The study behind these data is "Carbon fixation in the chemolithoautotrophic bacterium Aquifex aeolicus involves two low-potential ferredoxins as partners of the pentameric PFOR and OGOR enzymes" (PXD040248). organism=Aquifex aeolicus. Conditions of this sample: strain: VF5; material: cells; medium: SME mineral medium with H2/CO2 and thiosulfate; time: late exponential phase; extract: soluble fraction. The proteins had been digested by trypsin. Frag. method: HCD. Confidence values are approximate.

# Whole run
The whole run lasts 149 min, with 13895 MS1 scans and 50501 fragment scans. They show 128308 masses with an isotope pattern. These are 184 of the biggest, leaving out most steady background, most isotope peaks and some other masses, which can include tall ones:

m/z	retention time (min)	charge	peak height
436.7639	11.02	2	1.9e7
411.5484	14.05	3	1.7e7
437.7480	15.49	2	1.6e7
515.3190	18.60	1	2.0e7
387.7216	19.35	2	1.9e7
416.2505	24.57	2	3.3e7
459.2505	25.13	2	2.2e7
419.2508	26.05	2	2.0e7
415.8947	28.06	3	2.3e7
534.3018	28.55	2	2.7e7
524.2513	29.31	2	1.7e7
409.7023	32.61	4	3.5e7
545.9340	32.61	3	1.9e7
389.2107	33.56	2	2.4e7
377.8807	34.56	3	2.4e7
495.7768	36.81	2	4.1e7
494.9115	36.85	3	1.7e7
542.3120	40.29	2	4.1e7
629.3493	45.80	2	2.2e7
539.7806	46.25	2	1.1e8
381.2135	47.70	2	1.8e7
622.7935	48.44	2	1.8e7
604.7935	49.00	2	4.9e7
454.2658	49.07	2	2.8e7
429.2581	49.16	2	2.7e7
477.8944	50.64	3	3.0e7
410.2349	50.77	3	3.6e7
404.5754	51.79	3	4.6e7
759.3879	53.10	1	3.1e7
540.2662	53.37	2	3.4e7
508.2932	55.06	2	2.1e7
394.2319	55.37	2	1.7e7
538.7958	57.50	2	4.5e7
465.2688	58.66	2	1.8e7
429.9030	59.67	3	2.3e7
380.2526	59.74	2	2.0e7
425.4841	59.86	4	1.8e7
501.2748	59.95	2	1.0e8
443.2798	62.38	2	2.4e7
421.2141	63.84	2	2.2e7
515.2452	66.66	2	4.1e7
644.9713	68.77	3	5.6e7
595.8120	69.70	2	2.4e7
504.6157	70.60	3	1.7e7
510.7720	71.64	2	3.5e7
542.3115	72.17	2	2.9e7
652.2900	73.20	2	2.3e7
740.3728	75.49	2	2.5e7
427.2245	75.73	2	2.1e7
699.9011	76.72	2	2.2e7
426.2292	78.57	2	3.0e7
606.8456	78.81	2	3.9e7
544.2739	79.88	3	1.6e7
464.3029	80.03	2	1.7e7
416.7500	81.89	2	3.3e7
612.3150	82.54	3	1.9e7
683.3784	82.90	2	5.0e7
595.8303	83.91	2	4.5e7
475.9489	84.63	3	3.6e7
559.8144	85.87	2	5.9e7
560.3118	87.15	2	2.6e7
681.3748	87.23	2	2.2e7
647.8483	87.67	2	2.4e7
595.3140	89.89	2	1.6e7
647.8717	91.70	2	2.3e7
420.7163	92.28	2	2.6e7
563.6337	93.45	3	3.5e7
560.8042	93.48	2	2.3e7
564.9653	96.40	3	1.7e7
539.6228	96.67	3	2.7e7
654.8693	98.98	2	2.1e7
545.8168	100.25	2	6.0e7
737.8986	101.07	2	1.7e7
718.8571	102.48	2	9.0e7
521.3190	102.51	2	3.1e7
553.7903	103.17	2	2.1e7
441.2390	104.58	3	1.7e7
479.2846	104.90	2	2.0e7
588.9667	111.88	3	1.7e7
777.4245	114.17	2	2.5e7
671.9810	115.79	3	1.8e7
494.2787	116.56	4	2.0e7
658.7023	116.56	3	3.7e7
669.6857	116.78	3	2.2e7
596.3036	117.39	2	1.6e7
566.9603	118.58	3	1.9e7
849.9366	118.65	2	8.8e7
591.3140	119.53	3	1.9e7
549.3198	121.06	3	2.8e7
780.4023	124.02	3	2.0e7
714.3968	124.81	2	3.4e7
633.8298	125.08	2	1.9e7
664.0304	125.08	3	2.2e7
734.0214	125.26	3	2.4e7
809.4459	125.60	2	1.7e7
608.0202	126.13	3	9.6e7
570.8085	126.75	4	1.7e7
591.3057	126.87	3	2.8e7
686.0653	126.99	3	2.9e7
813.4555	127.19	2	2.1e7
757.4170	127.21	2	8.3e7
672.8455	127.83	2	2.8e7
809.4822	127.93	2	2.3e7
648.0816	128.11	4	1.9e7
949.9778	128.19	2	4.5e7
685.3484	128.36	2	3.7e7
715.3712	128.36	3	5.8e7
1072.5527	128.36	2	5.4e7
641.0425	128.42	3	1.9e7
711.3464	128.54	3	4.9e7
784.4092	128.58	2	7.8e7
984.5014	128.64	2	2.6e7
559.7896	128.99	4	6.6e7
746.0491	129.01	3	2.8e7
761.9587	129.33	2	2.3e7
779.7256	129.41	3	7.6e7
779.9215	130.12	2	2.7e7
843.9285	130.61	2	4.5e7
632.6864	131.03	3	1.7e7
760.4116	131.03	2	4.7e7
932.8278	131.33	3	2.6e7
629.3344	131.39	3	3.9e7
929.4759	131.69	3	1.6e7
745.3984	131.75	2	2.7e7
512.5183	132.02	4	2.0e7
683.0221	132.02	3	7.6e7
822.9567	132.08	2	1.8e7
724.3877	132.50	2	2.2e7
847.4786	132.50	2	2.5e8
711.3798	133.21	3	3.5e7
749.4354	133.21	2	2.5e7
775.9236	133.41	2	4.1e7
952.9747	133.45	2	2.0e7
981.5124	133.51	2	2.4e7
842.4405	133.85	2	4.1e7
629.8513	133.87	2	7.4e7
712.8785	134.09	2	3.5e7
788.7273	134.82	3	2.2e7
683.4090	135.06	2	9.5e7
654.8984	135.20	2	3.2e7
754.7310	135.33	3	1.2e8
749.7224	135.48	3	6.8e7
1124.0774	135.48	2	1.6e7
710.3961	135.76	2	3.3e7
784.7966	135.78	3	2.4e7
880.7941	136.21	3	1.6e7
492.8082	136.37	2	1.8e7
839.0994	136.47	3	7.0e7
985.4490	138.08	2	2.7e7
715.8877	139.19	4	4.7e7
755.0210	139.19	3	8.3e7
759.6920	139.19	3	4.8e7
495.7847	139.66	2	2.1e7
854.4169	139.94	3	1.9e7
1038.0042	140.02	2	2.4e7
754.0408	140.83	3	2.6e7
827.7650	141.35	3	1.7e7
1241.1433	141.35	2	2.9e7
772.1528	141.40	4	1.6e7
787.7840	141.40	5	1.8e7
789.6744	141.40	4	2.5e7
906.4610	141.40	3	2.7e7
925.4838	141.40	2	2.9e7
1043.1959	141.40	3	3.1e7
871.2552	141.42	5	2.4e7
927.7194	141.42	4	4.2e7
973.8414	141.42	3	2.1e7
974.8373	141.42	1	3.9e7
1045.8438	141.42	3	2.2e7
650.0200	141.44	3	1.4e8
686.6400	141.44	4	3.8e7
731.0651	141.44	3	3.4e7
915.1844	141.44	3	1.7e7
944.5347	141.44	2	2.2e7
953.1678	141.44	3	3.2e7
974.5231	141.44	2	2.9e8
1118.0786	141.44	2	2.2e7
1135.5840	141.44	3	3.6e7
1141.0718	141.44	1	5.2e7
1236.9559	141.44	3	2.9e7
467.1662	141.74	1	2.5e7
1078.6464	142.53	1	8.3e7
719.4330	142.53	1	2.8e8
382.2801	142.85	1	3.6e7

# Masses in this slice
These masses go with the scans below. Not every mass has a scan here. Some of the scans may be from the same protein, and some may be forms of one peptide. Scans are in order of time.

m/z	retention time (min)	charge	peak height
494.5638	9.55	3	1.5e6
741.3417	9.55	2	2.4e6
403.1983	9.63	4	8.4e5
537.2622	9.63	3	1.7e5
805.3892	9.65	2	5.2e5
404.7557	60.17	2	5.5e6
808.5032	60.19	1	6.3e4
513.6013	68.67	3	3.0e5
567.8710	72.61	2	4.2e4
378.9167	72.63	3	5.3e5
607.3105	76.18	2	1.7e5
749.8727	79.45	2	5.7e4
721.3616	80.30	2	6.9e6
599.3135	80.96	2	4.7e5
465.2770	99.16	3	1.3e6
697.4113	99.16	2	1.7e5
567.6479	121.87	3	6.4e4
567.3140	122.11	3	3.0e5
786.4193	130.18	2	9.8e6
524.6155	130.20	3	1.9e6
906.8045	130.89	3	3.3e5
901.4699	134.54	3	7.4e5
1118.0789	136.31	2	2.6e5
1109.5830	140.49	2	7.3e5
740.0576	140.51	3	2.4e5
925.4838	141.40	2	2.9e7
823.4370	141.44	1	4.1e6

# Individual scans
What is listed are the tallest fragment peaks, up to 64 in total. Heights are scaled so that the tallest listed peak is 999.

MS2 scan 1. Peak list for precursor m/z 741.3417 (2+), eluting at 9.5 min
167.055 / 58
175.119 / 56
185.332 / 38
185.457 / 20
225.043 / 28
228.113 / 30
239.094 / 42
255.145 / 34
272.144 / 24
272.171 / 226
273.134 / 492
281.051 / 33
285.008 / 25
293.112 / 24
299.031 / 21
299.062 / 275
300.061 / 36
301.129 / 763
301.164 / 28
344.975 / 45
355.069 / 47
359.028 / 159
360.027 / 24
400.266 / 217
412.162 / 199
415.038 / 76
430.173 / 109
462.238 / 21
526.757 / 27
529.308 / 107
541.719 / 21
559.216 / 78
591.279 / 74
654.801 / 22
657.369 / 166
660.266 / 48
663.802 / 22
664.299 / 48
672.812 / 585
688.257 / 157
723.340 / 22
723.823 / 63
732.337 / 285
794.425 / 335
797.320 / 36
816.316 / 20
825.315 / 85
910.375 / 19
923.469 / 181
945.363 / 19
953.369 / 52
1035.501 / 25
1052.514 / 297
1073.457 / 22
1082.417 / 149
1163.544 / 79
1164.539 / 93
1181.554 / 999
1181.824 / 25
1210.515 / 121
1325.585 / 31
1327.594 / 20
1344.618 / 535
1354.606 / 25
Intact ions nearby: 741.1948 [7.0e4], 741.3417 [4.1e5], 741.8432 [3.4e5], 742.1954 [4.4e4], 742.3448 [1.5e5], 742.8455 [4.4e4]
Annotation:
175.119	y1 +R
272.171	y2 +P
400.266	y3 +K
529.308	y4 +E
657.369	y5 +Q
794.425	y6 +H
923.469	y7 +E
462.238	y7^2
1052.514	y8 +E
526.757	y8^2
1181.554	y9 +E
591.279	y9^2
1344.618	y10 +Y
672.812	y10^2
301.129	b2 +HY
430.173	b3 +E
559.216	b4 +E
688.257	b5 +E
825.315	b6 +H
953.369	b7 +Q
1082.417	b8 +E
1210.515	b9 +K
255.145	y2-NH3
1163.544	y9-H2O
1327.594	y10-NH3
663.802	y10-H2O^2
664.299	y10-NH3^2
412.162	b3-H2O
273.134	a2
660.266	a5
797.320	a6
732.337	precursor-H2O^2
293.112	internal-YE
1164.539	y9-H2O isotope
Sequence: HYEEEHQEKPR
Probability: 99%
Protein: KaiC domain-containing protein (aq_204, O66582)

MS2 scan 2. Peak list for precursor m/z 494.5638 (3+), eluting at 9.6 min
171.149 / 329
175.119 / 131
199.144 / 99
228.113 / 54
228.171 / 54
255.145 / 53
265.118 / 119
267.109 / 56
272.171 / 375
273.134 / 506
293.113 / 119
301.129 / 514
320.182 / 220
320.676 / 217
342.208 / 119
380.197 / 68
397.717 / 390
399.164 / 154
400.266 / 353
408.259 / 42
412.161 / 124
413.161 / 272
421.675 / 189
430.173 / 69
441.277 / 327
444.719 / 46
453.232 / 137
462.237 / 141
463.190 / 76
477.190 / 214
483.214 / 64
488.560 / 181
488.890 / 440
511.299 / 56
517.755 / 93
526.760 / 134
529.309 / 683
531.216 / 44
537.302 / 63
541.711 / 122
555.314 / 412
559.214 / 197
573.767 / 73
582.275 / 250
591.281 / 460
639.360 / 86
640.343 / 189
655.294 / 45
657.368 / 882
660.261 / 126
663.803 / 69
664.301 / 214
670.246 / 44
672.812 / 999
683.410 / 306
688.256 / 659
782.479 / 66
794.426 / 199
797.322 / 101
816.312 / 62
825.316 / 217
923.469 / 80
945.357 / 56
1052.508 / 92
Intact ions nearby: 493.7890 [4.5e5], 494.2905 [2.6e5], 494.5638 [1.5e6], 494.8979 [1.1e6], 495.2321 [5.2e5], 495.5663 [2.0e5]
The same neutral mass as scan 1, in a different charge state and at about the same time. Shared peaks include scan 1's y5, y6, y7, y7^2, y8, y8^2, y9^2 and y10^2.
Annotation:
175.119	y1 +R
272.171	y2 +P
400.266	y3 +K
529.309	y4 +E
657.368	y5 +Q
794.426	y6 +H
397.717	y6^2
923.469	y7 +E
462.237	y7^2
1052.508	y8 +E
526.760	y8^2
591.281	y9^2 +E
672.812	y10^2 +Y
301.129	b2 +HY
430.173	b3 +E
559.214	b4 +E
688.256	b5 +E
825.316	b6 +H
413.161	b6^2
477.190	b7^2 +Q
541.711	b8^2 +E
255.145	y2-NH3
511.299	y4-H2O
639.360	y5-H2O
640.343	y5-NH3
320.182	y5-H2O^2
320.676	y5-NH3^2
453.232	y7-H2O^2
517.755	y8-H2O^2
582.275	y9-H2O^2
663.803	y10-H2O^2
664.301	y10-NH3^2
412.161	b3-H2O
670.246	b5-H2O
273.134	a2
531.216	a4
660.261	a5
797.322	a6
488.560	precursor-H2O^3
488.890	precursor-NH3^3
265.118	internal-YE-CO
267.109	internal-EH
293.113	internal-YE
Sequence: HYEEEHQEKPR
Probability: 99%
Protein: KaiC domain-containing protein (aq_204, O66582)

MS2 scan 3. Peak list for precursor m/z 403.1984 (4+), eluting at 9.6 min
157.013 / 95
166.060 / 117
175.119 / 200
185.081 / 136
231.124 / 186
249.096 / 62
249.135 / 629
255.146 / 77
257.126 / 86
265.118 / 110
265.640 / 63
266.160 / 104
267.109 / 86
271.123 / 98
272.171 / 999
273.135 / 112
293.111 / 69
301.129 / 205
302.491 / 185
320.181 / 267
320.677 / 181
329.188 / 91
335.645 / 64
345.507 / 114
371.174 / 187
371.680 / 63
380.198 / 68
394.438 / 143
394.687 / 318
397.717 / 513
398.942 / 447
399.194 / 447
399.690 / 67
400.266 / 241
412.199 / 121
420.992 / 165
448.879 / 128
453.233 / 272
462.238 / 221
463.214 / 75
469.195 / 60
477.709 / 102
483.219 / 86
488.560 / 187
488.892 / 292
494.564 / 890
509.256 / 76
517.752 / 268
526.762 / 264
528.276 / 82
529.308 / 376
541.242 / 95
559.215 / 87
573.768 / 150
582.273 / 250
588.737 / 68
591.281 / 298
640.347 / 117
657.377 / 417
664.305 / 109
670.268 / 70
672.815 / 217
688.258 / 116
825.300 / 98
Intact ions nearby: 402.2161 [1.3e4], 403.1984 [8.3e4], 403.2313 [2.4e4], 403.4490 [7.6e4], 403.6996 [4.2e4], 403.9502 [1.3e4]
Compared with scan 2, the neutral mass is about 128.09 Da heavier. The peaks in common include scan 2's y3, y4, y5, y6^2, y7^2, y8^2, y9^2 and y10^2. Shifted by that mass, divided by the ion's charge: that scan's b7^2 to 541.242 (b8^2 here).
Annotation:
175.119	y1 +R
272.171	y2 +P
400.266	y3 +K
529.308	y4 +E
657.377	y5 +Q
329.188	y5^2
397.717	y6^2 +H
462.238	y7^2 +E
526.762	y8^2 +E
591.281	y9^2 +E
672.815	y10^2 +Y
448.879	y10^3
494.564	y11^3 +H
371.174	y11^4
266.160	b2 +KH
541.242	b8^2
255.146	y2-NH3
640.347	y5-NH3
320.181	y5-H2O^2
320.677	y5-NH3^2
453.233	y7-H2O^2
517.752	y8-H2O^2
582.273	y9-H2O^2
664.305	y10-NH3^2
249.135	b2-NH3
412.199	b3-NH3
271.123	b4-NH3^2
335.645	b5-NH3^2
398.942	precursor-NH3^4
249.096	internal-EH-H2O
265.118	internal-YE-CO
267.109	internal-EH
273.135	internal-HY-CO
293.111	internal-YE
301.129	internal-HY
559.215	internal-HYEE
399.194	precursor-NH3^4 isotope
Sequence: KHYEEEHQEKPR
Probability: 99%
Protein: KaiC domain-containing protein (aq_204, O66582)

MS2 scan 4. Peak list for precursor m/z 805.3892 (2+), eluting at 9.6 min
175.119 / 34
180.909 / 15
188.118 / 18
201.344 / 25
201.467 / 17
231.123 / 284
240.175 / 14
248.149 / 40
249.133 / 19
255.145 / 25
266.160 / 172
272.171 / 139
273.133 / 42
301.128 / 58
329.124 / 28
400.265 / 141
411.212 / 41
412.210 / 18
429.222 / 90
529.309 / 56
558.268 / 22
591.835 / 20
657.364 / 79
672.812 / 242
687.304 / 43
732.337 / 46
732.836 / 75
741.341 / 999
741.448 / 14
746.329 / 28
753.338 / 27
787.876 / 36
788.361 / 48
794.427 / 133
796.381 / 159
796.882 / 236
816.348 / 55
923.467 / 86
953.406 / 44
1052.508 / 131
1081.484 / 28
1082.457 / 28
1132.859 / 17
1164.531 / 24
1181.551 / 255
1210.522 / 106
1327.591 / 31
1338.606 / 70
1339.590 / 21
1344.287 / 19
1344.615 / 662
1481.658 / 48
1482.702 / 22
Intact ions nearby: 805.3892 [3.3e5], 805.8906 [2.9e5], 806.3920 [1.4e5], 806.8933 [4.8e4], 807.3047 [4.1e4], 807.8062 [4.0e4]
Same neutral mass as scan 3, in a different charge state and at about the same time. Shared peaks include that scan's b2, y1, y2, y3, y4, y5 and y10^2.
Annotation:
175.119	y1 +R
272.171	y2 +P
400.265	y3 +K
529.309	y4 +E
657.364	y5 +Q
794.427	y6 +H
923.467	y7 +E
1052.508	y8 +E
1181.551	y9 +E
1344.615	y10 +Y
672.812	y10^2
1481.658	y11 +H
741.341	y11^2
266.160	b2 +KH
429.222	b3 +Y
558.268	b4 +E
687.304	b5 +E
816.348	b6 +E
953.406	b7 +H
1210.522	b9 +QE
1338.606	b10 +K
255.145	y2-NH3
1164.531	y9-NH3
1327.591	y10-NH3
732.337	y11-H2O^2
248.149	b2-H2O
249.133	b2-NH3
411.212	b3-H2O
788.361	a6
796.381	precursor-H2O^2
796.882	precursor-NH3^2
273.133	internal-HY-CO
301.128	internal-HY
732.836	y11-H2O^2 isotope
Sequence: KHYEEEHQEKPR
Probability: 99%
Protein: KaiC domain-containing protein (aq_204, O66582)

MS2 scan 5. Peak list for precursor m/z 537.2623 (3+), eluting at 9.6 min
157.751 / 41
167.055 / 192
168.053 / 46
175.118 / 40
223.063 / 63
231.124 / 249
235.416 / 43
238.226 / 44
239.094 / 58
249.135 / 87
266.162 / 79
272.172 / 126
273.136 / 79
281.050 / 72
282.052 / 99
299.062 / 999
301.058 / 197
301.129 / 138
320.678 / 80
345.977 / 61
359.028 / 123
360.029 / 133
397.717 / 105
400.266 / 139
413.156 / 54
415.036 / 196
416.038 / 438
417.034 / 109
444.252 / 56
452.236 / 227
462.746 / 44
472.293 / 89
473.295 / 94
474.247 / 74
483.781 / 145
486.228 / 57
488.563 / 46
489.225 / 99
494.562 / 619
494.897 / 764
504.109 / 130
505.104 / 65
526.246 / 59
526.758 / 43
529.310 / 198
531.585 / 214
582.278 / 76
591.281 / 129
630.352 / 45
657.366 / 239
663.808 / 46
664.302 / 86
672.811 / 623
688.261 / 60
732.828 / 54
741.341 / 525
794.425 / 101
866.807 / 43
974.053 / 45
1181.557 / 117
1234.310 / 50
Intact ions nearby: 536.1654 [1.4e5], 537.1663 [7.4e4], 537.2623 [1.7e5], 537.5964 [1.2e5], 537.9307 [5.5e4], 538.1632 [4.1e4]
Same neutral mass as scan 3, in a different charge state and at about the same time. The peaks in common include scan 3's y3, y4, y5, y6^2, y8^2, y9^2, y10^2 and y11^3.
Annotation:
175.118	y1 +R
272.172	y2 +P
400.266	y3 +K
529.310	y4 +E
657.366	y5 +Q
794.425	y6 +H
397.717	y6^2
526.758	y8^2 +EE
1181.557	y9 +E
591.281	y9^2
672.811	y10^2 +Y
741.341	y11^2 +H
494.562	y11^3
266.162	b2 +KH
320.678	y5-NH3^2
582.278	y9-H2O^2
663.808	y10-H2O^2
664.302	y10-NH3^2
732.828	y11-NH3^2
249.135	b2-NH3
531.585	precursor-NH3^3
494.897	y11^3 isotope
Sequence: KHYEEEHQEKPR
Probability: 99%
Protein: KaiC domain-containing protein (aq_204, O66582)

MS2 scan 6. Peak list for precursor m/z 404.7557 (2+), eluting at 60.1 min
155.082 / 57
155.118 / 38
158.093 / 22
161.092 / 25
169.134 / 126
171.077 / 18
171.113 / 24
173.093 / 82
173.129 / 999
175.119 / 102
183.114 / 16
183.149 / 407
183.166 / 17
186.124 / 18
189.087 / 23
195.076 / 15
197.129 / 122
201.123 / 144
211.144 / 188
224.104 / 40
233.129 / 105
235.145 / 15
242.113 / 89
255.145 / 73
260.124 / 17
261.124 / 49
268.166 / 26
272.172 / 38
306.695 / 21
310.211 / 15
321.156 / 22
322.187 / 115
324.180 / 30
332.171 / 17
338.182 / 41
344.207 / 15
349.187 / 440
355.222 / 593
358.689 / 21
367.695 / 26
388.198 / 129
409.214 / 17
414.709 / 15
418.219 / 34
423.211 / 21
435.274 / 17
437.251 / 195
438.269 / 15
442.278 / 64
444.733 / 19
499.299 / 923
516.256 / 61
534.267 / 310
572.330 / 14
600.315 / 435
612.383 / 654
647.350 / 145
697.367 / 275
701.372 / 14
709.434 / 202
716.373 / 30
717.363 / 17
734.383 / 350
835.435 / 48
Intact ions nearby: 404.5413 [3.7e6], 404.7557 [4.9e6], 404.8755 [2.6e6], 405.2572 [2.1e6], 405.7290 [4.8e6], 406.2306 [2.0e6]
Annotation:
175.119	y1 +R
272.172	y2 +P
442.278	y4 +GI
499.299	y5 +G
612.383	y6 +L
306.695	y6^2
709.434	y7 +P
355.222	y7^2
197.129	b2 +VP
310.211	b3 +L
158.093	y1-NH3
255.145	y2-NH3
169.134	a2
268.166	internal-PLG
438.269	internal-PLGGI
Sequence: VPLGGIPR
Probability: 99%
Protein: KaiC domain-containing protein (aq_204, O66582)

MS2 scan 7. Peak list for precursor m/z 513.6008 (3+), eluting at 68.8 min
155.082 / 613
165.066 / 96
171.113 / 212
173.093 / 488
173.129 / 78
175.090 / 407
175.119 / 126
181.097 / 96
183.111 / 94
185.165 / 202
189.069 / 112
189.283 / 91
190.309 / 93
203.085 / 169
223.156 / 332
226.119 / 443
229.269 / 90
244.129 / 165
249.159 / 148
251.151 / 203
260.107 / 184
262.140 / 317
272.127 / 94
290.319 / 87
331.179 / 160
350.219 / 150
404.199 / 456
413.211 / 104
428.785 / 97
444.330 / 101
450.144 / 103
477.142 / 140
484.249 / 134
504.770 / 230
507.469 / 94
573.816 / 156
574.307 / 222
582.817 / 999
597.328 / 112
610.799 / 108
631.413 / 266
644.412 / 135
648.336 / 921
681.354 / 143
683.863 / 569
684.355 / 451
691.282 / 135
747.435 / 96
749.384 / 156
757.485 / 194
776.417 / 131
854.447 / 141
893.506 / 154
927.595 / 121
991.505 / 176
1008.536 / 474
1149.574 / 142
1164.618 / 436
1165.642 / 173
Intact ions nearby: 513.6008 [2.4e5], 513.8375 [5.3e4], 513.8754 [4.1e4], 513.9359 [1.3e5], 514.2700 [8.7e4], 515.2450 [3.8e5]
Annotation:
262.140	y2 +DK
631.413	y5 +KIK
893.506	y7 +FD
1008.536	y8 +D
504.770	y8^2
1164.618	y10 +GV
582.817	y10^2
648.336	y11^2 +M
683.863	y12^2 +A
173.093	b2 +AT
244.129	b3 +A
1149.574	b11
991.505	y8-NH3
573.816	y10-H2O^2
574.307	y10-NH3^2
155.082	b2-H2O
226.119	b3-H2O
175.090	internal-AM-CO
189.069	internal-MG
203.085	internal-AM
260.107	internal-AMG
Sequence: ATAMGVDFDKIKDK
Probability: 99%
Protein: KaiC domain-containing protein (aq_204, O66582)

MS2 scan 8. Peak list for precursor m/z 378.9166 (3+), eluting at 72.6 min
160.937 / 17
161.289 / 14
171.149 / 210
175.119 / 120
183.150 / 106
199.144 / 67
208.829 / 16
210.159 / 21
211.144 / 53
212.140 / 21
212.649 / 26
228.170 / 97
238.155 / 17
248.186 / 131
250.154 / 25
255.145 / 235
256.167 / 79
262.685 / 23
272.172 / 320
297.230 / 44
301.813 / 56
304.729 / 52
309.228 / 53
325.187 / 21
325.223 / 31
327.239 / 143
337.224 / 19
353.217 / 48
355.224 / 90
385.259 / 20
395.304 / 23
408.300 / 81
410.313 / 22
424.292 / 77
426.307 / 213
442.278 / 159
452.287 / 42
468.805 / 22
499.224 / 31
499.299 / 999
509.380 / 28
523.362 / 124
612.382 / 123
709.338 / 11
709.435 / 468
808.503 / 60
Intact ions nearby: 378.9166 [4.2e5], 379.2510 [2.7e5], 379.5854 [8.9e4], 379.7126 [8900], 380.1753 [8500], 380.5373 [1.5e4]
Against scan 6, this peptide measures about 326.23 Da heavier. The peaks in common include scan 6's y1, y2, y4, y5, y6, y7 and y7^2. Shifted by that mass: that scan's b2 to 523.362 (b5 here).
Annotation:
175.119	y1 +R
272.172	y2 +P
385.259	y3 +I
442.278	y4 +G
499.299	y5 +G
250.154	y5^2
612.382	y6 +L
709.435	y7 +P
355.224	y7^2
808.503	y8 +V
468.805	y9^2 +K
199.144	b2 +VV
327.239	b3 +K
426.307	b4 +V
523.362	b5 +P
255.145	y2-NH3
309.228	b3-H2O
408.300	b4-H2O
171.149	a2
183.150	internal-PL-CO
211.144	internal-PL
228.170	internal-VK
325.187	internal-PLGG
325.223	internal-KVP
424.292	internal-VKVP
Sequence: VVKVPLGGIPR
Probability: 99%
Protein: KaiC domain-containing protein (aq_204, O66582)

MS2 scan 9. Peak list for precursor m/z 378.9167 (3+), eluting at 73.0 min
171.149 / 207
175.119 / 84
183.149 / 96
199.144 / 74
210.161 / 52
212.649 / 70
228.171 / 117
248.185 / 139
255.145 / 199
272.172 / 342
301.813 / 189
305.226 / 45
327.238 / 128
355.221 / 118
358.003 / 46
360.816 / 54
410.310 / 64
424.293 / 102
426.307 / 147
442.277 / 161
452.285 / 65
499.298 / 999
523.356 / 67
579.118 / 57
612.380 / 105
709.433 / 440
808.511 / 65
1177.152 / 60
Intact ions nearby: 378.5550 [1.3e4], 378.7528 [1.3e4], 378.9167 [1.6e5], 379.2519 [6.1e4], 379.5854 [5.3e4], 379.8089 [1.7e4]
Same precursor as scan 8 and at about the same time. Recurring here: scan 8's y1, y2, y4, y5, y6, y7, y7^2 and y8.
Annotation:
175.119	y1 +R
272.172	y2 +P
442.277	y4 +GI
499.298	y5 +G
612.380	y6 +L
709.433	y7 +P
355.221	y7^2
808.511	y8 +V
199.144	b2 +VV
327.238	b3 +K
426.307	b4 +V
523.356	b5 +P
255.145	y2-NH3
171.149	a2
228.171	internal-VK
424.293	internal-VKVP
Sequence: VVKVPLGGIPR
Probability: 99%
Protein: KaiC domain-containing protein (aq_204, O66582)

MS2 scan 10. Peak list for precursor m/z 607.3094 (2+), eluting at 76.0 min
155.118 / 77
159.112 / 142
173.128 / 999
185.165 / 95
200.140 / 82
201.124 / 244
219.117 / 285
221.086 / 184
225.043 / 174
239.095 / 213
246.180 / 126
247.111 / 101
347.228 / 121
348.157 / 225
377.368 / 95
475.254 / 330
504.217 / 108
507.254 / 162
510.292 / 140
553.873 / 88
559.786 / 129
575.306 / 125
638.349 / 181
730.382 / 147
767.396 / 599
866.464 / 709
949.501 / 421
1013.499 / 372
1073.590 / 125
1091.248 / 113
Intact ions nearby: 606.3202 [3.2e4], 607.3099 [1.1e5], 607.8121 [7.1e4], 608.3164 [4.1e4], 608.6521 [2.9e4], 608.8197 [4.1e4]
Annotation:
246.180	y2 +VK
347.228	y3 +T
510.292	y4 +Y
638.349	y5 +Q
767.396	y6 +E
866.464	y7 +V
1013.499	y8 +M[Oxidation]
507.254	y8^2
201.124	b2 +SL
348.157	b3 +M[Oxidation]
949.501	y8-CH4SO
475.254	y8-CH4SO^2
173.128	a2
219.117	internal-M[Oxidation]V-CO
247.111	internal-M[Oxidation]V
Sequence: SLM[Oxidation]VEQYTVK
Probability: 99%
Protein: KaiC domain-containing protein (aq_204, O66582)

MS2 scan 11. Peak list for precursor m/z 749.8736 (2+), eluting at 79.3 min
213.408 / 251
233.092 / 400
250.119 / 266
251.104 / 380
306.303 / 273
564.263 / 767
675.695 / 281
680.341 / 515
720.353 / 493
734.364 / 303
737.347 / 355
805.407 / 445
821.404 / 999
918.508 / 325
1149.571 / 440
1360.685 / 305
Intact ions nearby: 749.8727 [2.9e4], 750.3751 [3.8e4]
Annotation:
564.263	y5
720.353	y7 +GV
821.404	y8 +T
1149.571	y11 +TNI
251.104	b2 +YS
233.092	b2-H2O
Sequence: YSVTNITGVSD[Carbamidomethyl]TGK
Probability: 35%
Protein: KaiC domain-containing protein (aq_204, O66582), if the peptide is right

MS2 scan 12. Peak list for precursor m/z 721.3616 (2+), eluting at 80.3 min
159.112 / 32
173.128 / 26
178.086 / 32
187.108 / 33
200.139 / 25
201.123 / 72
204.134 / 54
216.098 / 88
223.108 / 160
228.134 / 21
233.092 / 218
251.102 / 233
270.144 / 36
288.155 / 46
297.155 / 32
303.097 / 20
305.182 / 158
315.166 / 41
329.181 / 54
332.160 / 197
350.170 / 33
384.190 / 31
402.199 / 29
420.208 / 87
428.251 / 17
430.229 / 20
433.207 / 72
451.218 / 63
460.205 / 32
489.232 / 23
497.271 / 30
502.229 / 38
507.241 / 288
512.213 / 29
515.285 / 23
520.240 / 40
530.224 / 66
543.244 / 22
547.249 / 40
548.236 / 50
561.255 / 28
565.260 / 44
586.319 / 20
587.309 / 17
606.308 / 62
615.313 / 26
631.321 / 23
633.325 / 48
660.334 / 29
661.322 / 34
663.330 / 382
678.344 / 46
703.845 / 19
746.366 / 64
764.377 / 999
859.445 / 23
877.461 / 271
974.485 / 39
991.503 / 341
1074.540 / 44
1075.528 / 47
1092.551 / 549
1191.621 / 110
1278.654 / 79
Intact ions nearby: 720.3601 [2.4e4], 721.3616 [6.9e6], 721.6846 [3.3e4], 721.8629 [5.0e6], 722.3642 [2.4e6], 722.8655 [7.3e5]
Annotation:
204.134	y2 +GK
305.182	y3 +T
420.208	y4 +D
507.241	y5 +S
606.308	y6 +V
663.330	y7 +G
764.377	y8 +T
877.461	y9 +I
991.503	y10 +N
1092.551	y11 +T
1191.621	y12 +V
1278.654	y13 +S
251.102	b2 +YS
350.170	b3 +V
451.218	b4 +T
565.260	b5 +N
678.344	b6 +I
187.108	y2-NH3
288.155	y3-NH3
402.199	y4-H2O
489.232	y5-H2O
746.366	y8-H2O
859.445	y9-H2O
430.229	y9-H2O^2
974.485	y10-NH3
1074.540	y11-H2O
1075.528	y11-NH3
587.309	y12-H2O^2
631.321	y13-NH3^2
233.092	b2-H2O
332.160	b3-H2O
433.207	b4-H2O
547.249	b5-H2O
548.236	b5-NH3
660.334	b6-H2O
661.322	b6-NH3
223.108	a2
173.128	internal-VT-CO
200.139	internal-NI-CO
201.123	internal-VT
216.098	internal-TN
228.134	internal-NI
297.155	internal-VTN-H2O
315.166	internal-VTN
329.181	internal-TNI
428.251	internal-VTNI
Sequence: YSVTNITGVSDTGK
Probability: 99%
Protein: KaiC domain-containing protein (aq_204, O66582)

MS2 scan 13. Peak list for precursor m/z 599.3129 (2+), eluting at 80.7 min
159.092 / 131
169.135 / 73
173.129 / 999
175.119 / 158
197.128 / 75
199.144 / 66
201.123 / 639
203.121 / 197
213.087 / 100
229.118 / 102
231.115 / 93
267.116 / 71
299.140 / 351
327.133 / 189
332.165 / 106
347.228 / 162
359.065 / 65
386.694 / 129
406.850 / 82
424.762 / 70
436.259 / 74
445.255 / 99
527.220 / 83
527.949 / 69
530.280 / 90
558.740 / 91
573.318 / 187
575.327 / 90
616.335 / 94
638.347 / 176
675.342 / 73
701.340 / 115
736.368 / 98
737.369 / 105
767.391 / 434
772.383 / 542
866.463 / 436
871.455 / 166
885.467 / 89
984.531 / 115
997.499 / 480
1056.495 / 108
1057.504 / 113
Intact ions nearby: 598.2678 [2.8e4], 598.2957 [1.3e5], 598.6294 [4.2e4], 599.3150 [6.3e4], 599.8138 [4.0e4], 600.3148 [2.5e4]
Relative to scan 10, the neutral mass is about 15.99 Da lighter. Recurring here: that scan's b2, y3, y5, y6 and y7. Moved by the same mass: that scan's b3 to 332.165, y8 to 997.499.
Annotation:
347.228	y3 +TVK
638.347	y5 +QY
767.391	y6 +E
866.463	y7 +V
997.499	y8 +M
201.123	b2 +SL
332.165	b3 +M
173.129	a2
203.121	internal-MV-CO
229.118	internal-VE
231.115	internal-MV
Sequence: SLMVEQYTVK
Probability: 99%
Protein: KaiC domain-containing protein (aq_204, O66582)

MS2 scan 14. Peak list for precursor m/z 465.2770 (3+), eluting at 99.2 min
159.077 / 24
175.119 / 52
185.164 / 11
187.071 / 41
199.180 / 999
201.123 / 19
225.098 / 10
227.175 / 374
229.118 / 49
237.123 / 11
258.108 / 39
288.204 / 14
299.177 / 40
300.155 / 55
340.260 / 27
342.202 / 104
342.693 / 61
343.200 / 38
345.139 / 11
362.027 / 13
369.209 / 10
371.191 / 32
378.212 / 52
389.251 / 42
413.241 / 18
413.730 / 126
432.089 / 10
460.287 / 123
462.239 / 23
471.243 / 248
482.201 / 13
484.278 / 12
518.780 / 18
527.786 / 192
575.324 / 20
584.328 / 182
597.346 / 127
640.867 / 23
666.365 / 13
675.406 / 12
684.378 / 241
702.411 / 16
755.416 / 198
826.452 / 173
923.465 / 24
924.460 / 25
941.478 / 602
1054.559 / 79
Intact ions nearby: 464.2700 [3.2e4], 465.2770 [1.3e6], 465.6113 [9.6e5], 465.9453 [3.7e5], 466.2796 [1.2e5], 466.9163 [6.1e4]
Annotation:
175.119	y1 +R
288.204	y2 +L
389.251	y3 +T
460.287	y4 +A
597.346	y5 +H
299.177	y5^2
684.378	y6 +S
342.693	y6^2
755.416	y7 +A
378.212	y7^2
826.452	y8 +A
413.730	y8^2
941.478	y9 +D
471.243	y9^2
1054.559	y10 +I
527.786	y10^2
584.328	y11^2 +L
640.867	y12^2 +I
227.175	b2 +II
340.260	b3 +L
666.365	y6-H2O
369.209	y7-H2O^2
923.465	y9-H2O
924.460	y9-NH3
462.239	y9-H2O^2
518.780	y10-H2O^2
575.324	y11-H2O^2
199.180	a2
159.077	internal-AS
187.071	internal-DA
201.123	internal-ID-CO
225.098	internal-SH
229.118	internal-ID
258.108	internal-DAA
300.155	internal-IDA
342.202	internal-LID
345.139	internal-DAAS
371.191	internal-IDAA
413.241	internal-LIDA
Sequence: IILIDAASHATLR
Probability: 99%
Protein: KaiC domain-containing protein (aq_204, O66582)

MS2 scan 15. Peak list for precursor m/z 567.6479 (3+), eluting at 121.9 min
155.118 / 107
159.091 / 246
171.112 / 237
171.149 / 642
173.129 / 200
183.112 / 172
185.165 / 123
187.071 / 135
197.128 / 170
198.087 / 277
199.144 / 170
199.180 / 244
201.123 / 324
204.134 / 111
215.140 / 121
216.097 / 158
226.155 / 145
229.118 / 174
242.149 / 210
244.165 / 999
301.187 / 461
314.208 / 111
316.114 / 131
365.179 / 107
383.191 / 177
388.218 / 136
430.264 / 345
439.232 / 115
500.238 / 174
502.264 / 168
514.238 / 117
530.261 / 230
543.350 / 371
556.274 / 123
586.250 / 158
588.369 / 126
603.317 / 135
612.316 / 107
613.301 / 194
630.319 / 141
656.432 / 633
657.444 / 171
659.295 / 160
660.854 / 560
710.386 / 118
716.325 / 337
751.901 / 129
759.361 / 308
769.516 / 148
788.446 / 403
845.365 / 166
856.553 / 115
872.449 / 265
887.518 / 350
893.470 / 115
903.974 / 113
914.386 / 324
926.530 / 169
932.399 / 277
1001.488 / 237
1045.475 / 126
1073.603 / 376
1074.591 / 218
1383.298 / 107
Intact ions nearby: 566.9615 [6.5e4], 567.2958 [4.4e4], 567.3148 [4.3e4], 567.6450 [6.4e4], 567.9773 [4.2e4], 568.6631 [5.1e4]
Annotation:
588.369	y5
788.446	y7 +AE
887.518	y8 +V
1073.603	y9 +W
199.144	b2 +VV
171.149	a2
159.091	Imm-W
Sequence: VVEEGIWVAEEALKK as its M+1 isotope
Probability: 90%
Protein: KaiC domain-containing protein (aq_204, O66582)

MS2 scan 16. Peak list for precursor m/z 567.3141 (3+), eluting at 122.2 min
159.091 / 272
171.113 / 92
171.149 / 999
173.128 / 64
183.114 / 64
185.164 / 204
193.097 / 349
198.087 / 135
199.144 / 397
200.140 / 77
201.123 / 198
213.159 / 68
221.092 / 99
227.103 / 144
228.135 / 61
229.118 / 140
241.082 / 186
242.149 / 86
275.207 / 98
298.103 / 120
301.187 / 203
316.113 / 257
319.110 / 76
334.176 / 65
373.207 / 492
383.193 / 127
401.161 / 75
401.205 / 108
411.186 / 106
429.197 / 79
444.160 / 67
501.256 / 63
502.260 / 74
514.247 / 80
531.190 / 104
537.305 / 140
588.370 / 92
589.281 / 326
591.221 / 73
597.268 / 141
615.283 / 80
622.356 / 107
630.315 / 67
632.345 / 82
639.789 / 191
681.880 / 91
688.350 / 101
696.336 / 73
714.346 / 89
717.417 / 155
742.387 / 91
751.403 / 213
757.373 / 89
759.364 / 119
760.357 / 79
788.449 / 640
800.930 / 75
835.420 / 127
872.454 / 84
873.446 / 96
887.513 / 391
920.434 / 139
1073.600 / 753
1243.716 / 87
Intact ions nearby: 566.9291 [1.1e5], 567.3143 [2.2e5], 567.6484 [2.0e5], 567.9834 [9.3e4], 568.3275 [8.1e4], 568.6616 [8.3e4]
Annotation:
275.207	y2 +KK
588.370	y5 +EAL
717.417	y6 +E
788.449	y7 +A
887.513	y8 +V
1073.600	y9 +W
537.305	y9^2
1243.716	y11 +GI
622.356	y11^2
751.403	y13^2 +EE
800.930	y14^2 +V
199.144	b2 +VV
514.247	b5 +EEG
742.387	y13-H2O^2
171.149	a2
171.113	internal-GI
201.123	internal-VE-CO
229.118	internal-VE
298.103	internal-EEG-H2O
316.113	internal-EEG
429.197	internal-EEGI
159.091	Imm-W
Sequence: VVEEGIWVAEEALKK
Probability: 99%
Protein: KaiC domain-containing protein (aq_204, O66582)

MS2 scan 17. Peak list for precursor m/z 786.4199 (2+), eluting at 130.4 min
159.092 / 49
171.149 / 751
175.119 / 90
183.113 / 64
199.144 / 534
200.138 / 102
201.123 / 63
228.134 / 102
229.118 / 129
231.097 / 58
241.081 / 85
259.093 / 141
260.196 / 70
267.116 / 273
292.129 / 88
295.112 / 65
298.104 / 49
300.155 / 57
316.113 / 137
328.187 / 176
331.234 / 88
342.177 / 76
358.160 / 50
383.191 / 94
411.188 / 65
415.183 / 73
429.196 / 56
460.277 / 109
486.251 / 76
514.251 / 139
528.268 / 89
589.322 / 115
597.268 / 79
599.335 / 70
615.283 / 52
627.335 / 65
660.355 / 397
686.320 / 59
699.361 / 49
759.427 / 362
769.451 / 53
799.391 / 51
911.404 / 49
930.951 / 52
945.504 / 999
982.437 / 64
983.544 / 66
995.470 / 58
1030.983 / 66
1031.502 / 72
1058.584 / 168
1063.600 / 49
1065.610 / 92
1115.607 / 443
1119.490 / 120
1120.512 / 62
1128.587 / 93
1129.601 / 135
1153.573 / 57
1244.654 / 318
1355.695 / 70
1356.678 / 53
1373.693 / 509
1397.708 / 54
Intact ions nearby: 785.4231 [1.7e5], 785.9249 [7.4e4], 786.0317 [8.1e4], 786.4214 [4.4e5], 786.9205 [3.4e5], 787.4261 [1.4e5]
Relative to scan 16, the neutral mass is about 128.10 Da lighter. Recurring here: that scan's b2 and b5. Shifted by that mass: that scan's y5 to 460.277 (y4 here), y6 to 589.322 (y5 here), y7 to 660.355 (y6 here), y8 to 759.427 (y7 here), y9 to 945.504 (y8 here).
Annotation:
260.196	y2 +LK
331.234	y3 +A
460.277	y4 +E
589.322	y5 +E
660.355	y6 +A
759.427	y7 +V
945.504	y8 +W
1058.584	y9 +I
1115.607	y10 +G
1244.654	y11 +E
1373.693	y12 +E
199.144	b2 +VV
328.187	b3 +E
514.251	b5 +EG
627.335	b6 +I
1355.695	y12-H2O
1356.678	y12-NH3
171.149	a2
201.123	internal-VE-CO
229.118	internal-VE
231.097	internal-EE-CO
241.081	internal-EE-H2O
259.093	internal-EE
298.104	internal-EEG-H2O
300.155	internal-EGI
316.113	internal-EEG
358.160	internal-VEE
415.183	internal-VEEG
429.196	internal-EEGI
159.092	Imm-W
Sequence: VVEEGIWVAEEALK
Probability: 99%
Protein: KaiC domain-containing protein (aq_204, O66582)

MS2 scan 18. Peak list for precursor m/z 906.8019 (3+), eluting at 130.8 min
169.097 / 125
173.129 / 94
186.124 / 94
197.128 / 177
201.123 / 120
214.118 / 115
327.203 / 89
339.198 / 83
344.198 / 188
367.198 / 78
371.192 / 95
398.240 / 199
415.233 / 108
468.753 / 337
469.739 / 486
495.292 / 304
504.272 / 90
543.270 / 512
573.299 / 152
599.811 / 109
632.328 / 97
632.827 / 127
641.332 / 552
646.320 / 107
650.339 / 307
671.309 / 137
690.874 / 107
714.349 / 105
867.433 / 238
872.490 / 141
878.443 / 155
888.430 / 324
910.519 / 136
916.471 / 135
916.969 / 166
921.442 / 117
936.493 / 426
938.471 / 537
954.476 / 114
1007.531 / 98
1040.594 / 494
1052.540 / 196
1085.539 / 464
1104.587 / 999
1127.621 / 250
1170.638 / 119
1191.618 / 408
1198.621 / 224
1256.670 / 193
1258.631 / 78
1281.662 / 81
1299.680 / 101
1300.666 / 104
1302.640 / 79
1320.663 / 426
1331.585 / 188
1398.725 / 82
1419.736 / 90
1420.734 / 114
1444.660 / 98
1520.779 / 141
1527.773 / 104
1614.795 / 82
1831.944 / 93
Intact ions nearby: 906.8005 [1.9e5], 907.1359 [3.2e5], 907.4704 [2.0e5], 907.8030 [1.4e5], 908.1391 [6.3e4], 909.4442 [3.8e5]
Annotation:
936.493	y8
468.753	y8^2
1007.531	y9 +A
504.272	y9^2
1104.587	y10 +P
1191.618	y11 +S
1320.663	y12 +E
1419.736	y13 +V
1520.779	y14 +T
671.309	b6
867.433	b8 +PV
938.471	b9 +A
469.739	b9^2
1085.539	b10 +F
543.270	b10^2
1198.621	b11 +I
599.811	b11^2
1299.680	b12 +T
650.339	b12^2
1398.725	b13 +V
1527.773	b14 +E
1614.795	b15 +S
1040.594	y10-CH4SO
1127.621	y11-CH4SO
1256.670	y12-CH4SO
1302.640	y12-H2O
921.442	b9-NH3
1281.662	b12-H2O
641.332	b12-H2O^2
690.874	b13-H2O^2
169.097	internal-PA
173.129	internal-TV-CO
197.128	internal-PV
201.123	internal-TV
344.198	internal-PFV
415.233	internal-PVAF
1420.734	y13 isotope
Sequence: QAERGEPVAFITVESPAPFVTM[Oxidation]GLR
Probability: 90%
Protein: KaiC domain-containing protein (aq_204, O66582)

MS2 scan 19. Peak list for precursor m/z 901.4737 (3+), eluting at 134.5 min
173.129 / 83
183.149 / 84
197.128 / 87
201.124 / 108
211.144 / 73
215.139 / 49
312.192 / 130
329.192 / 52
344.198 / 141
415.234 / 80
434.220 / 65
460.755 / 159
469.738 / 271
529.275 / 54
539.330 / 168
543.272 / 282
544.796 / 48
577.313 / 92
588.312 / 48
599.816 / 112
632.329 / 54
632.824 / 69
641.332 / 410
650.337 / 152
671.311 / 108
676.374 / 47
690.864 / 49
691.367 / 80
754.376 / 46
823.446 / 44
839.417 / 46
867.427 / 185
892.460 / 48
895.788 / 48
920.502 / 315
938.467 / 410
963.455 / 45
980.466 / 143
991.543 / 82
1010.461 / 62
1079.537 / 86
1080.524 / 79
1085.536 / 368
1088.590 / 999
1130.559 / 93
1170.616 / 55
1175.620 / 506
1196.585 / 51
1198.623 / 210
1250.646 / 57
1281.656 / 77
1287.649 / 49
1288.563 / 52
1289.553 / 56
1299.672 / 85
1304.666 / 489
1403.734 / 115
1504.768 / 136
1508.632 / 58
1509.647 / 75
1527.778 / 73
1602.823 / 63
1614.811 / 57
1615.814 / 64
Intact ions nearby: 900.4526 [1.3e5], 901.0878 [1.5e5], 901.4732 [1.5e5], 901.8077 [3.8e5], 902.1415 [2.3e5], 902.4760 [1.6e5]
Relative to scan 18, this peptide measures about 15.98 Da lighter. Recurring here: that scan's b10, b10^2, b11, b11^2, b12, b12^2, b14 and b15. Moved by the same mass, divided by the ion's charge: that scan's y8 to 920.502, y8^2 to 460.755, y9 to 991.543, y10 to 1088.590, y11 to 1175.620.
Annotation:
577.313	y5
676.374	y6 +V
823.446	y7 +F
920.502	y8 +P
460.755	y8^2
991.543	y9 +A
1088.590	y10 +P
544.796	y10^2
1175.620	y11 +S
588.312	y11^2
1304.666	y12 +E
1403.734	y13 +V
1504.768	y14 +T
671.311	b6
867.427	b8 +PV
434.220	b8^2
938.467	b9 +A
469.738	b9^2
1085.536	b10 +F
543.272	b10^2
1198.623	b11 +I
599.816	b11^2
1299.672	b12 +T
650.337	b12^2
1527.778	b14 +VE
1614.811	b15 +S
1281.656	b12-H2O
641.332	b12-H2O^2
690.864	b13-H2O^2
691.367	b13-NH3^2
895.788	precursor-NH3^3
173.129	internal-TV-CO
197.128	internal-PV
201.124	internal-TV
215.139	internal-IT
344.198	internal-PFV
415.234	internal-PVAF
1615.814	b15 isotope
Sequence: QAERGEPVAFITVESPAPFVTMGLR
Probability: 98%
Protein: KaiC domain-containing protein (aq_204, O66582)

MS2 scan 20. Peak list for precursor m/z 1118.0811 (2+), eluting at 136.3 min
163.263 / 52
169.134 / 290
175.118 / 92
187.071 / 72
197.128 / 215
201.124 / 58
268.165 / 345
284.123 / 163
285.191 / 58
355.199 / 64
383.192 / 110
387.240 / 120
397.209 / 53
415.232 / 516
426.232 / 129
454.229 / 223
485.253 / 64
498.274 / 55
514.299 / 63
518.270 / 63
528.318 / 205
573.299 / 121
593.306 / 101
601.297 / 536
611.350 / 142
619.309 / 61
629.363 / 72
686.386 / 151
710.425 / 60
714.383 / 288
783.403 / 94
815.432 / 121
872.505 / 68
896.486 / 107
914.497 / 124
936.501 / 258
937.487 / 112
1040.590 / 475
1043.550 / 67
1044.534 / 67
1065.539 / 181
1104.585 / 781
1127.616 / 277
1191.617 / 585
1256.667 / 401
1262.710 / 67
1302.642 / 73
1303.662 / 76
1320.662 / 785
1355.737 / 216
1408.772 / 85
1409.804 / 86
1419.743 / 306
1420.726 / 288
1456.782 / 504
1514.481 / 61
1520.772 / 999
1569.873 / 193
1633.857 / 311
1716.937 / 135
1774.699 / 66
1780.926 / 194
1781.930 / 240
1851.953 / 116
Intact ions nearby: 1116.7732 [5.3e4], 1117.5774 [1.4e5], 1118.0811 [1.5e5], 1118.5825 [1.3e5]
Annotation:
175.118	y1 +R
593.306	y5
936.501	y8 +PFV
1104.585	y10 +PA
1191.617	y11 +S
1320.662	y12 +E
1419.743	y13 +V
1520.772	y14 +T
1633.857	y15 +I
1780.926	y16 +F
1851.953	y17 +A
187.071	b2 +GE
284.123	b3 +P
383.192	b4 +V
454.229	b5 +A
601.297	b6 +F
714.383	b7 +I
815.432	b8 +T
914.497	b9 +V
1043.550	b10 +E
1040.590	y10-CH4SO
1127.616	y11-CH4SO
1256.667	y12-CH4SO
1302.642	y12-H2O
1355.737	y13-CH4SO
1456.782	y14-CH4SO
1716.937	y16-CH4SO
896.486	b9-H2O
355.199	a4
426.232	a5
573.299	a6
686.386	a7
169.134	internal-PV-CO
197.128	internal-PV
201.124	internal-TV
268.165	internal-PVA
397.209	internal-EPVA
415.232	internal-PVAF
528.318	internal-PVAFI
629.363	internal-PVAFIT
1781.930	y16 isotope
Sequence: GEPVAFITVESPAPFVTM[Oxidation]GLR as its M+1 isotope
Probability: 99%
Protein: KaiC domain-containing protein (aq_204, O66582)

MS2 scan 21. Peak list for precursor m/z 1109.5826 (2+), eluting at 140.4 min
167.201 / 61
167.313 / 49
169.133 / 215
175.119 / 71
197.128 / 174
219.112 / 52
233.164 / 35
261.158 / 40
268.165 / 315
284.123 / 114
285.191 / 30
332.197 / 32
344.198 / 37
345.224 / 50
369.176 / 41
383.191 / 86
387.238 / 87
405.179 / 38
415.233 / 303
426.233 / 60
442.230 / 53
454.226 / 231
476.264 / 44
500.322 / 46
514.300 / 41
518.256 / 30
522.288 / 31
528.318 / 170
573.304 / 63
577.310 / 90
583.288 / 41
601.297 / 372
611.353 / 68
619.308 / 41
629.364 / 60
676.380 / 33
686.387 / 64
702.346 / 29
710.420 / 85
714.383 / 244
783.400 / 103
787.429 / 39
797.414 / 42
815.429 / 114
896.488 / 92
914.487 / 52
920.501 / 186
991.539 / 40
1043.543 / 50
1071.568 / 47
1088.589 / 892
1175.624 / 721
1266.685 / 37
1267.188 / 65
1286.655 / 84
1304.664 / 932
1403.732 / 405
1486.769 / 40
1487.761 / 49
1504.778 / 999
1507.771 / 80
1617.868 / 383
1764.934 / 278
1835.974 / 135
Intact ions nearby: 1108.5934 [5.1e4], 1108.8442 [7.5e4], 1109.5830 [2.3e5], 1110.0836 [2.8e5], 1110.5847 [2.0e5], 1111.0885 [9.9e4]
Compared with scan 19, this peptide measures about 484.25 Da lighter. Shared peaks include that scan's y6, y8, y9, y10, y11, y12, y13 and y14. Shifted by that mass: that scan's b9 to 454.226 (b5 here), b10 to 601.297 (b6 here), b11 to 714.383 (b7 here), b12 to 815.429 (b8 here), b14 to 1043.543 (b10 here).
Annotation:
175.119	y1 +R
345.224	y3 +GL
476.264	y4 +M
577.310	y5 +T
676.380	y6 +V
920.501	y8 +PF
991.539	y9 +A
1088.589	y10 +P
1175.624	y11 +S
1304.664	y12 +E
1403.732	y13 +V
1504.778	y14 +T
1617.868	y15 +I
1764.934	y16 +F
1835.974	y17 +A
284.123	b3 +GEP
383.191	b4 +V
454.226	b5 +A
601.297	b6 +F
714.383	b7 +I
815.429	b8 +T
914.487	b9 +V
1043.543	b10 +E
1071.568	y10-NH3
1286.655	y12-H2O
1486.769	y14-H2O
1487.761	y14-NH3
583.288	b6-H2O
797.414	b8-H2O
896.488	b9-H2O
426.233	a5
573.304	a6
686.387	a7
787.429	a8
169.133	internal-PV-CO
197.128	internal-PV
219.112	internal-AF
233.164	internal-FI-CO
261.158	internal-FI
268.165	internal-PVA
332.197	internal-AFI
344.198	internal-PFV
415.233	internal-PVAF
528.318	internal-PVAFI
629.364	internal-PVAFIT
Sequence: GEPVAFITVESPAPFVTMGLR
Probability: 99%
Protein: KaiC domain-containing protein (aq_204, O66582)

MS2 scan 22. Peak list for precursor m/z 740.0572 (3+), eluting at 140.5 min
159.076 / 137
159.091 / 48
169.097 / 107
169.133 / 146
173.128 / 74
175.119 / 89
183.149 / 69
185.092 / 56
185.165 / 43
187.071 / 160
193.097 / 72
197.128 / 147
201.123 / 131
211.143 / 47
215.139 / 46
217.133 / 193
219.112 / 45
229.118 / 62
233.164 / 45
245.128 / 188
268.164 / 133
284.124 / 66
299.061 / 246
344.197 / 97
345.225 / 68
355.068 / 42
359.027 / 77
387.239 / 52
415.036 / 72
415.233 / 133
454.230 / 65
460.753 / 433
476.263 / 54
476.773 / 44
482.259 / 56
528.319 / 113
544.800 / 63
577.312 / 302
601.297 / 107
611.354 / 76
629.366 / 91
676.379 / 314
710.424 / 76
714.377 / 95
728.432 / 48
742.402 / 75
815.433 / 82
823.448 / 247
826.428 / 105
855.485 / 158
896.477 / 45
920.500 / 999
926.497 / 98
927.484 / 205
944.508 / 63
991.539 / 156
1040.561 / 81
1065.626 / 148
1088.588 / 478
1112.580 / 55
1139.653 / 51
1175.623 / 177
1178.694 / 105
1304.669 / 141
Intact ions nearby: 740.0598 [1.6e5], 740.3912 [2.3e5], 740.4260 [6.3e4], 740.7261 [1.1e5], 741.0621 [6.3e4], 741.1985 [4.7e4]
Same neutral mass as scan 21, in a different charge state and at about the same time. Recurring here: that scan's y4, y5, y6, y8, y9, y10, y11 and y12.
Annotation:
175.119	y1 +R
345.225	y3 +GL
476.263	y4 +M
577.312	y5 +T
676.379	y6 +V
823.448	y7 +F
920.500	y8 +P
460.753	y8^2
991.539	y9 +A
1088.588	y10 +P
544.800	y10^2
1175.623	y11 +S
1304.669	y12 +E
187.071	b2 +GE
284.124	b3 +P
454.230	b5 +VA
601.297	b6 +F
714.377	b7 +I
815.433	b8 +T
159.076	a2
169.097	internal-PA
169.133	internal-PV-CO
173.128	internal-TV-CO
185.092	internal-SP
197.128	internal-PV
201.123	internal-TV
215.139	internal-IT
217.133	internal-PF-CO
219.112	internal-AF
229.118	internal-VE
245.128	internal-PF
268.164	internal-PVA
344.197	internal-PFV
415.233	internal-PVAF
528.319	internal-PVAFI
629.366	internal-PVAFIT
Sequence: GEPVAFITVESPAPFVTMGLR
Probability: 99%
Protein: KaiC domain-containing protein (aq_204, O66582)
Further peaks fit a co-eluting peptide: KEIEEILPLIITSSAVFTSK (3+, m/z 740.09): y4 482.259, b6 742.402, y8 826.428, b7 855.485, y10 1040.561, b10 1178.694

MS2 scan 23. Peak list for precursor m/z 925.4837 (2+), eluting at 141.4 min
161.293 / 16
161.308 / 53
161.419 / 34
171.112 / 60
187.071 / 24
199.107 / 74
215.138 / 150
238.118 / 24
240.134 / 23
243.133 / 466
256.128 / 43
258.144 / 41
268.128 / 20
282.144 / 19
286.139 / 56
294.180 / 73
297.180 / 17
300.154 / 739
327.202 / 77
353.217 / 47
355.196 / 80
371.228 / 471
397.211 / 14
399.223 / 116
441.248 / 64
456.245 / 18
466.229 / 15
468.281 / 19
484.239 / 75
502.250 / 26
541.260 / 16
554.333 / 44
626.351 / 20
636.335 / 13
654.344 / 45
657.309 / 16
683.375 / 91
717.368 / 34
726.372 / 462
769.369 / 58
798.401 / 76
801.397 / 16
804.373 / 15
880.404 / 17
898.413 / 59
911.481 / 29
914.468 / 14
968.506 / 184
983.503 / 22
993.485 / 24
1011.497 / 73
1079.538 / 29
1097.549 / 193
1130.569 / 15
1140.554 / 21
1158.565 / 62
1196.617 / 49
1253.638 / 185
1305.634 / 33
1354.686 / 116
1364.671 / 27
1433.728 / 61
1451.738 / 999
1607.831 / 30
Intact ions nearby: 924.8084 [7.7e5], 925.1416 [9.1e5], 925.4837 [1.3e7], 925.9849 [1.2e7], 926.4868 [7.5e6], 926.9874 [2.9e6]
Annotation:
294.180	y2 +FK
441.248	y3 +F
554.333	y4 +L
683.375	y5 +E
798.401	y6 +D
911.481	y7 +L
968.506	y8 +G
1097.549	y9 +E
1196.617	y10 +V
1253.638	y11 +G
1354.686	y12 +T
1451.738	y13 +P
726.372	y13^2
1607.831	y15 +GV
243.133	b2 +LE
300.154	b3 +G
399.223	b4 +V
654.344	b7 +PTG
1079.538	y9-H2O
1433.728	y13-H2O
717.368	y13-H2O^2
282.144	b3-H2O
636.335	b7-H2O
215.138	a2
371.228	a4
626.351	a7
171.112	internal-GL
187.071	internal-EG
199.107	internal-PT
238.118	internal-PTG-H2O
240.134	internal-TGV-H2O
256.128	internal-PTG
258.144	internal-TGV
268.128	internal-EGV-H2O
286.139	internal-EGV
355.196	internal-GVPT
484.239	internal-PTGVE
541.260	internal-PTGVEG
Sequence: LEGVPTGVEGLDELFFK
Probability: 99%
Protein: KaiC domain-containing protein (aq_204, O66582)

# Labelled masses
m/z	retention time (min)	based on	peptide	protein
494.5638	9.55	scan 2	HYEEEHQEKPR	KaiC domain-containing protein (O66582)
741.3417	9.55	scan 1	HYEEEHQEKPR	KaiC domain-containing protein (O66582)
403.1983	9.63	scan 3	KHYEEEHQEKPR	KaiC domain-containing protein (O66582)
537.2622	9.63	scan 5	KHYEEEHQEKPR	KaiC domain-containing protein (O66582)
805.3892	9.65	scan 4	KHYEEEHQEKPR	KaiC domain-containing protein (O66582)
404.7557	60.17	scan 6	VPLGGIPR	KaiC domain-containing protein (O66582)
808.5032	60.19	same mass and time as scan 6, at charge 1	VPLGGIPR	KaiC domain-containing protein (O66582)
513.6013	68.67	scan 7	ATAMGVDFDKIKDK	KaiC domain-containing protein (O66582)
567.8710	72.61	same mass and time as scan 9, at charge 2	VVKVPLGGIPR	KaiC domain-containing protein (O66582)
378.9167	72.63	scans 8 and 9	VVKVPLGGIPR	KaiC domain-containing protein (O66582)
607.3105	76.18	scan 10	SLM[Oxidation]VEQYTVK	KaiC domain-containing protein (O66582)
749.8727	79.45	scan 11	YSVTNITGVSD[Carbamidomethyl]TGK (only a guess)	KaiC domain-containing protein (O66582), if the peptide is right
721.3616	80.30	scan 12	YSVTNITGVSDTGK	KaiC domain-containing protein (O66582)
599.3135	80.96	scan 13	SLMVEQYTVK	KaiC domain-containing protein (O66582)
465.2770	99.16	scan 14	IILIDAASHATLR	KaiC domain-containing protein (O66582)
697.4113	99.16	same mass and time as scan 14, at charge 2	IILIDAASHATLR	KaiC domain-containing protein (O66582)
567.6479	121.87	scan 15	VVEEGIWVAEEALKK as its M+1 isotope	KaiC domain-containing protein (O66582)
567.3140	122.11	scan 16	VVEEGIWVAEEALKK	KaiC domain-containing protein (O66582)
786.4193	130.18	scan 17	VVEEGIWVAEEALK	KaiC domain-containing protein (O66582)
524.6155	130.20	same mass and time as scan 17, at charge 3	VVEEGIWVAEEALK	KaiC domain-containing protein (O66582)
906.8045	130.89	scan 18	QAERGEPVAFITVESPAPFVTM[Oxidation]GLR	KaiC domain-containing protein (O66582)
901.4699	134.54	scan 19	QAERGEPVAFITVESPAPFVTMGLR	KaiC domain-containing protein (O66582)
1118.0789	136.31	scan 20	GEPVAFITVESPAPFVTM[Oxidation]GLR as its M+1 isotope	KaiC domain-containing protein (O66582)
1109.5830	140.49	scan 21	GEPVAFITVESPAPFVTMGLR	KaiC domain-containing protein (O66582)
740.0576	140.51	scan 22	GEPVAFITVESPAPFVTMGLR	KaiC domain-containing protein (O66582)
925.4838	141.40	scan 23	LEGVPTGVEGLDELFFK	KaiC domain-containing protein (O66582)
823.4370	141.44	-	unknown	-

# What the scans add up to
- Scans 1, 2, 3, 4, 5, 6, 7, 8, 9, 10, 12, 13, 14, 15, 16, 17, 18, 19, 20, 21, 22 and 23: 13 peptides of KaiC domain-containing protein (aq_204, O66582). These scans cover residues 5-31, 35-51, 59-118 and 121-147 of its 293 residues. Scan 11 may belong here too.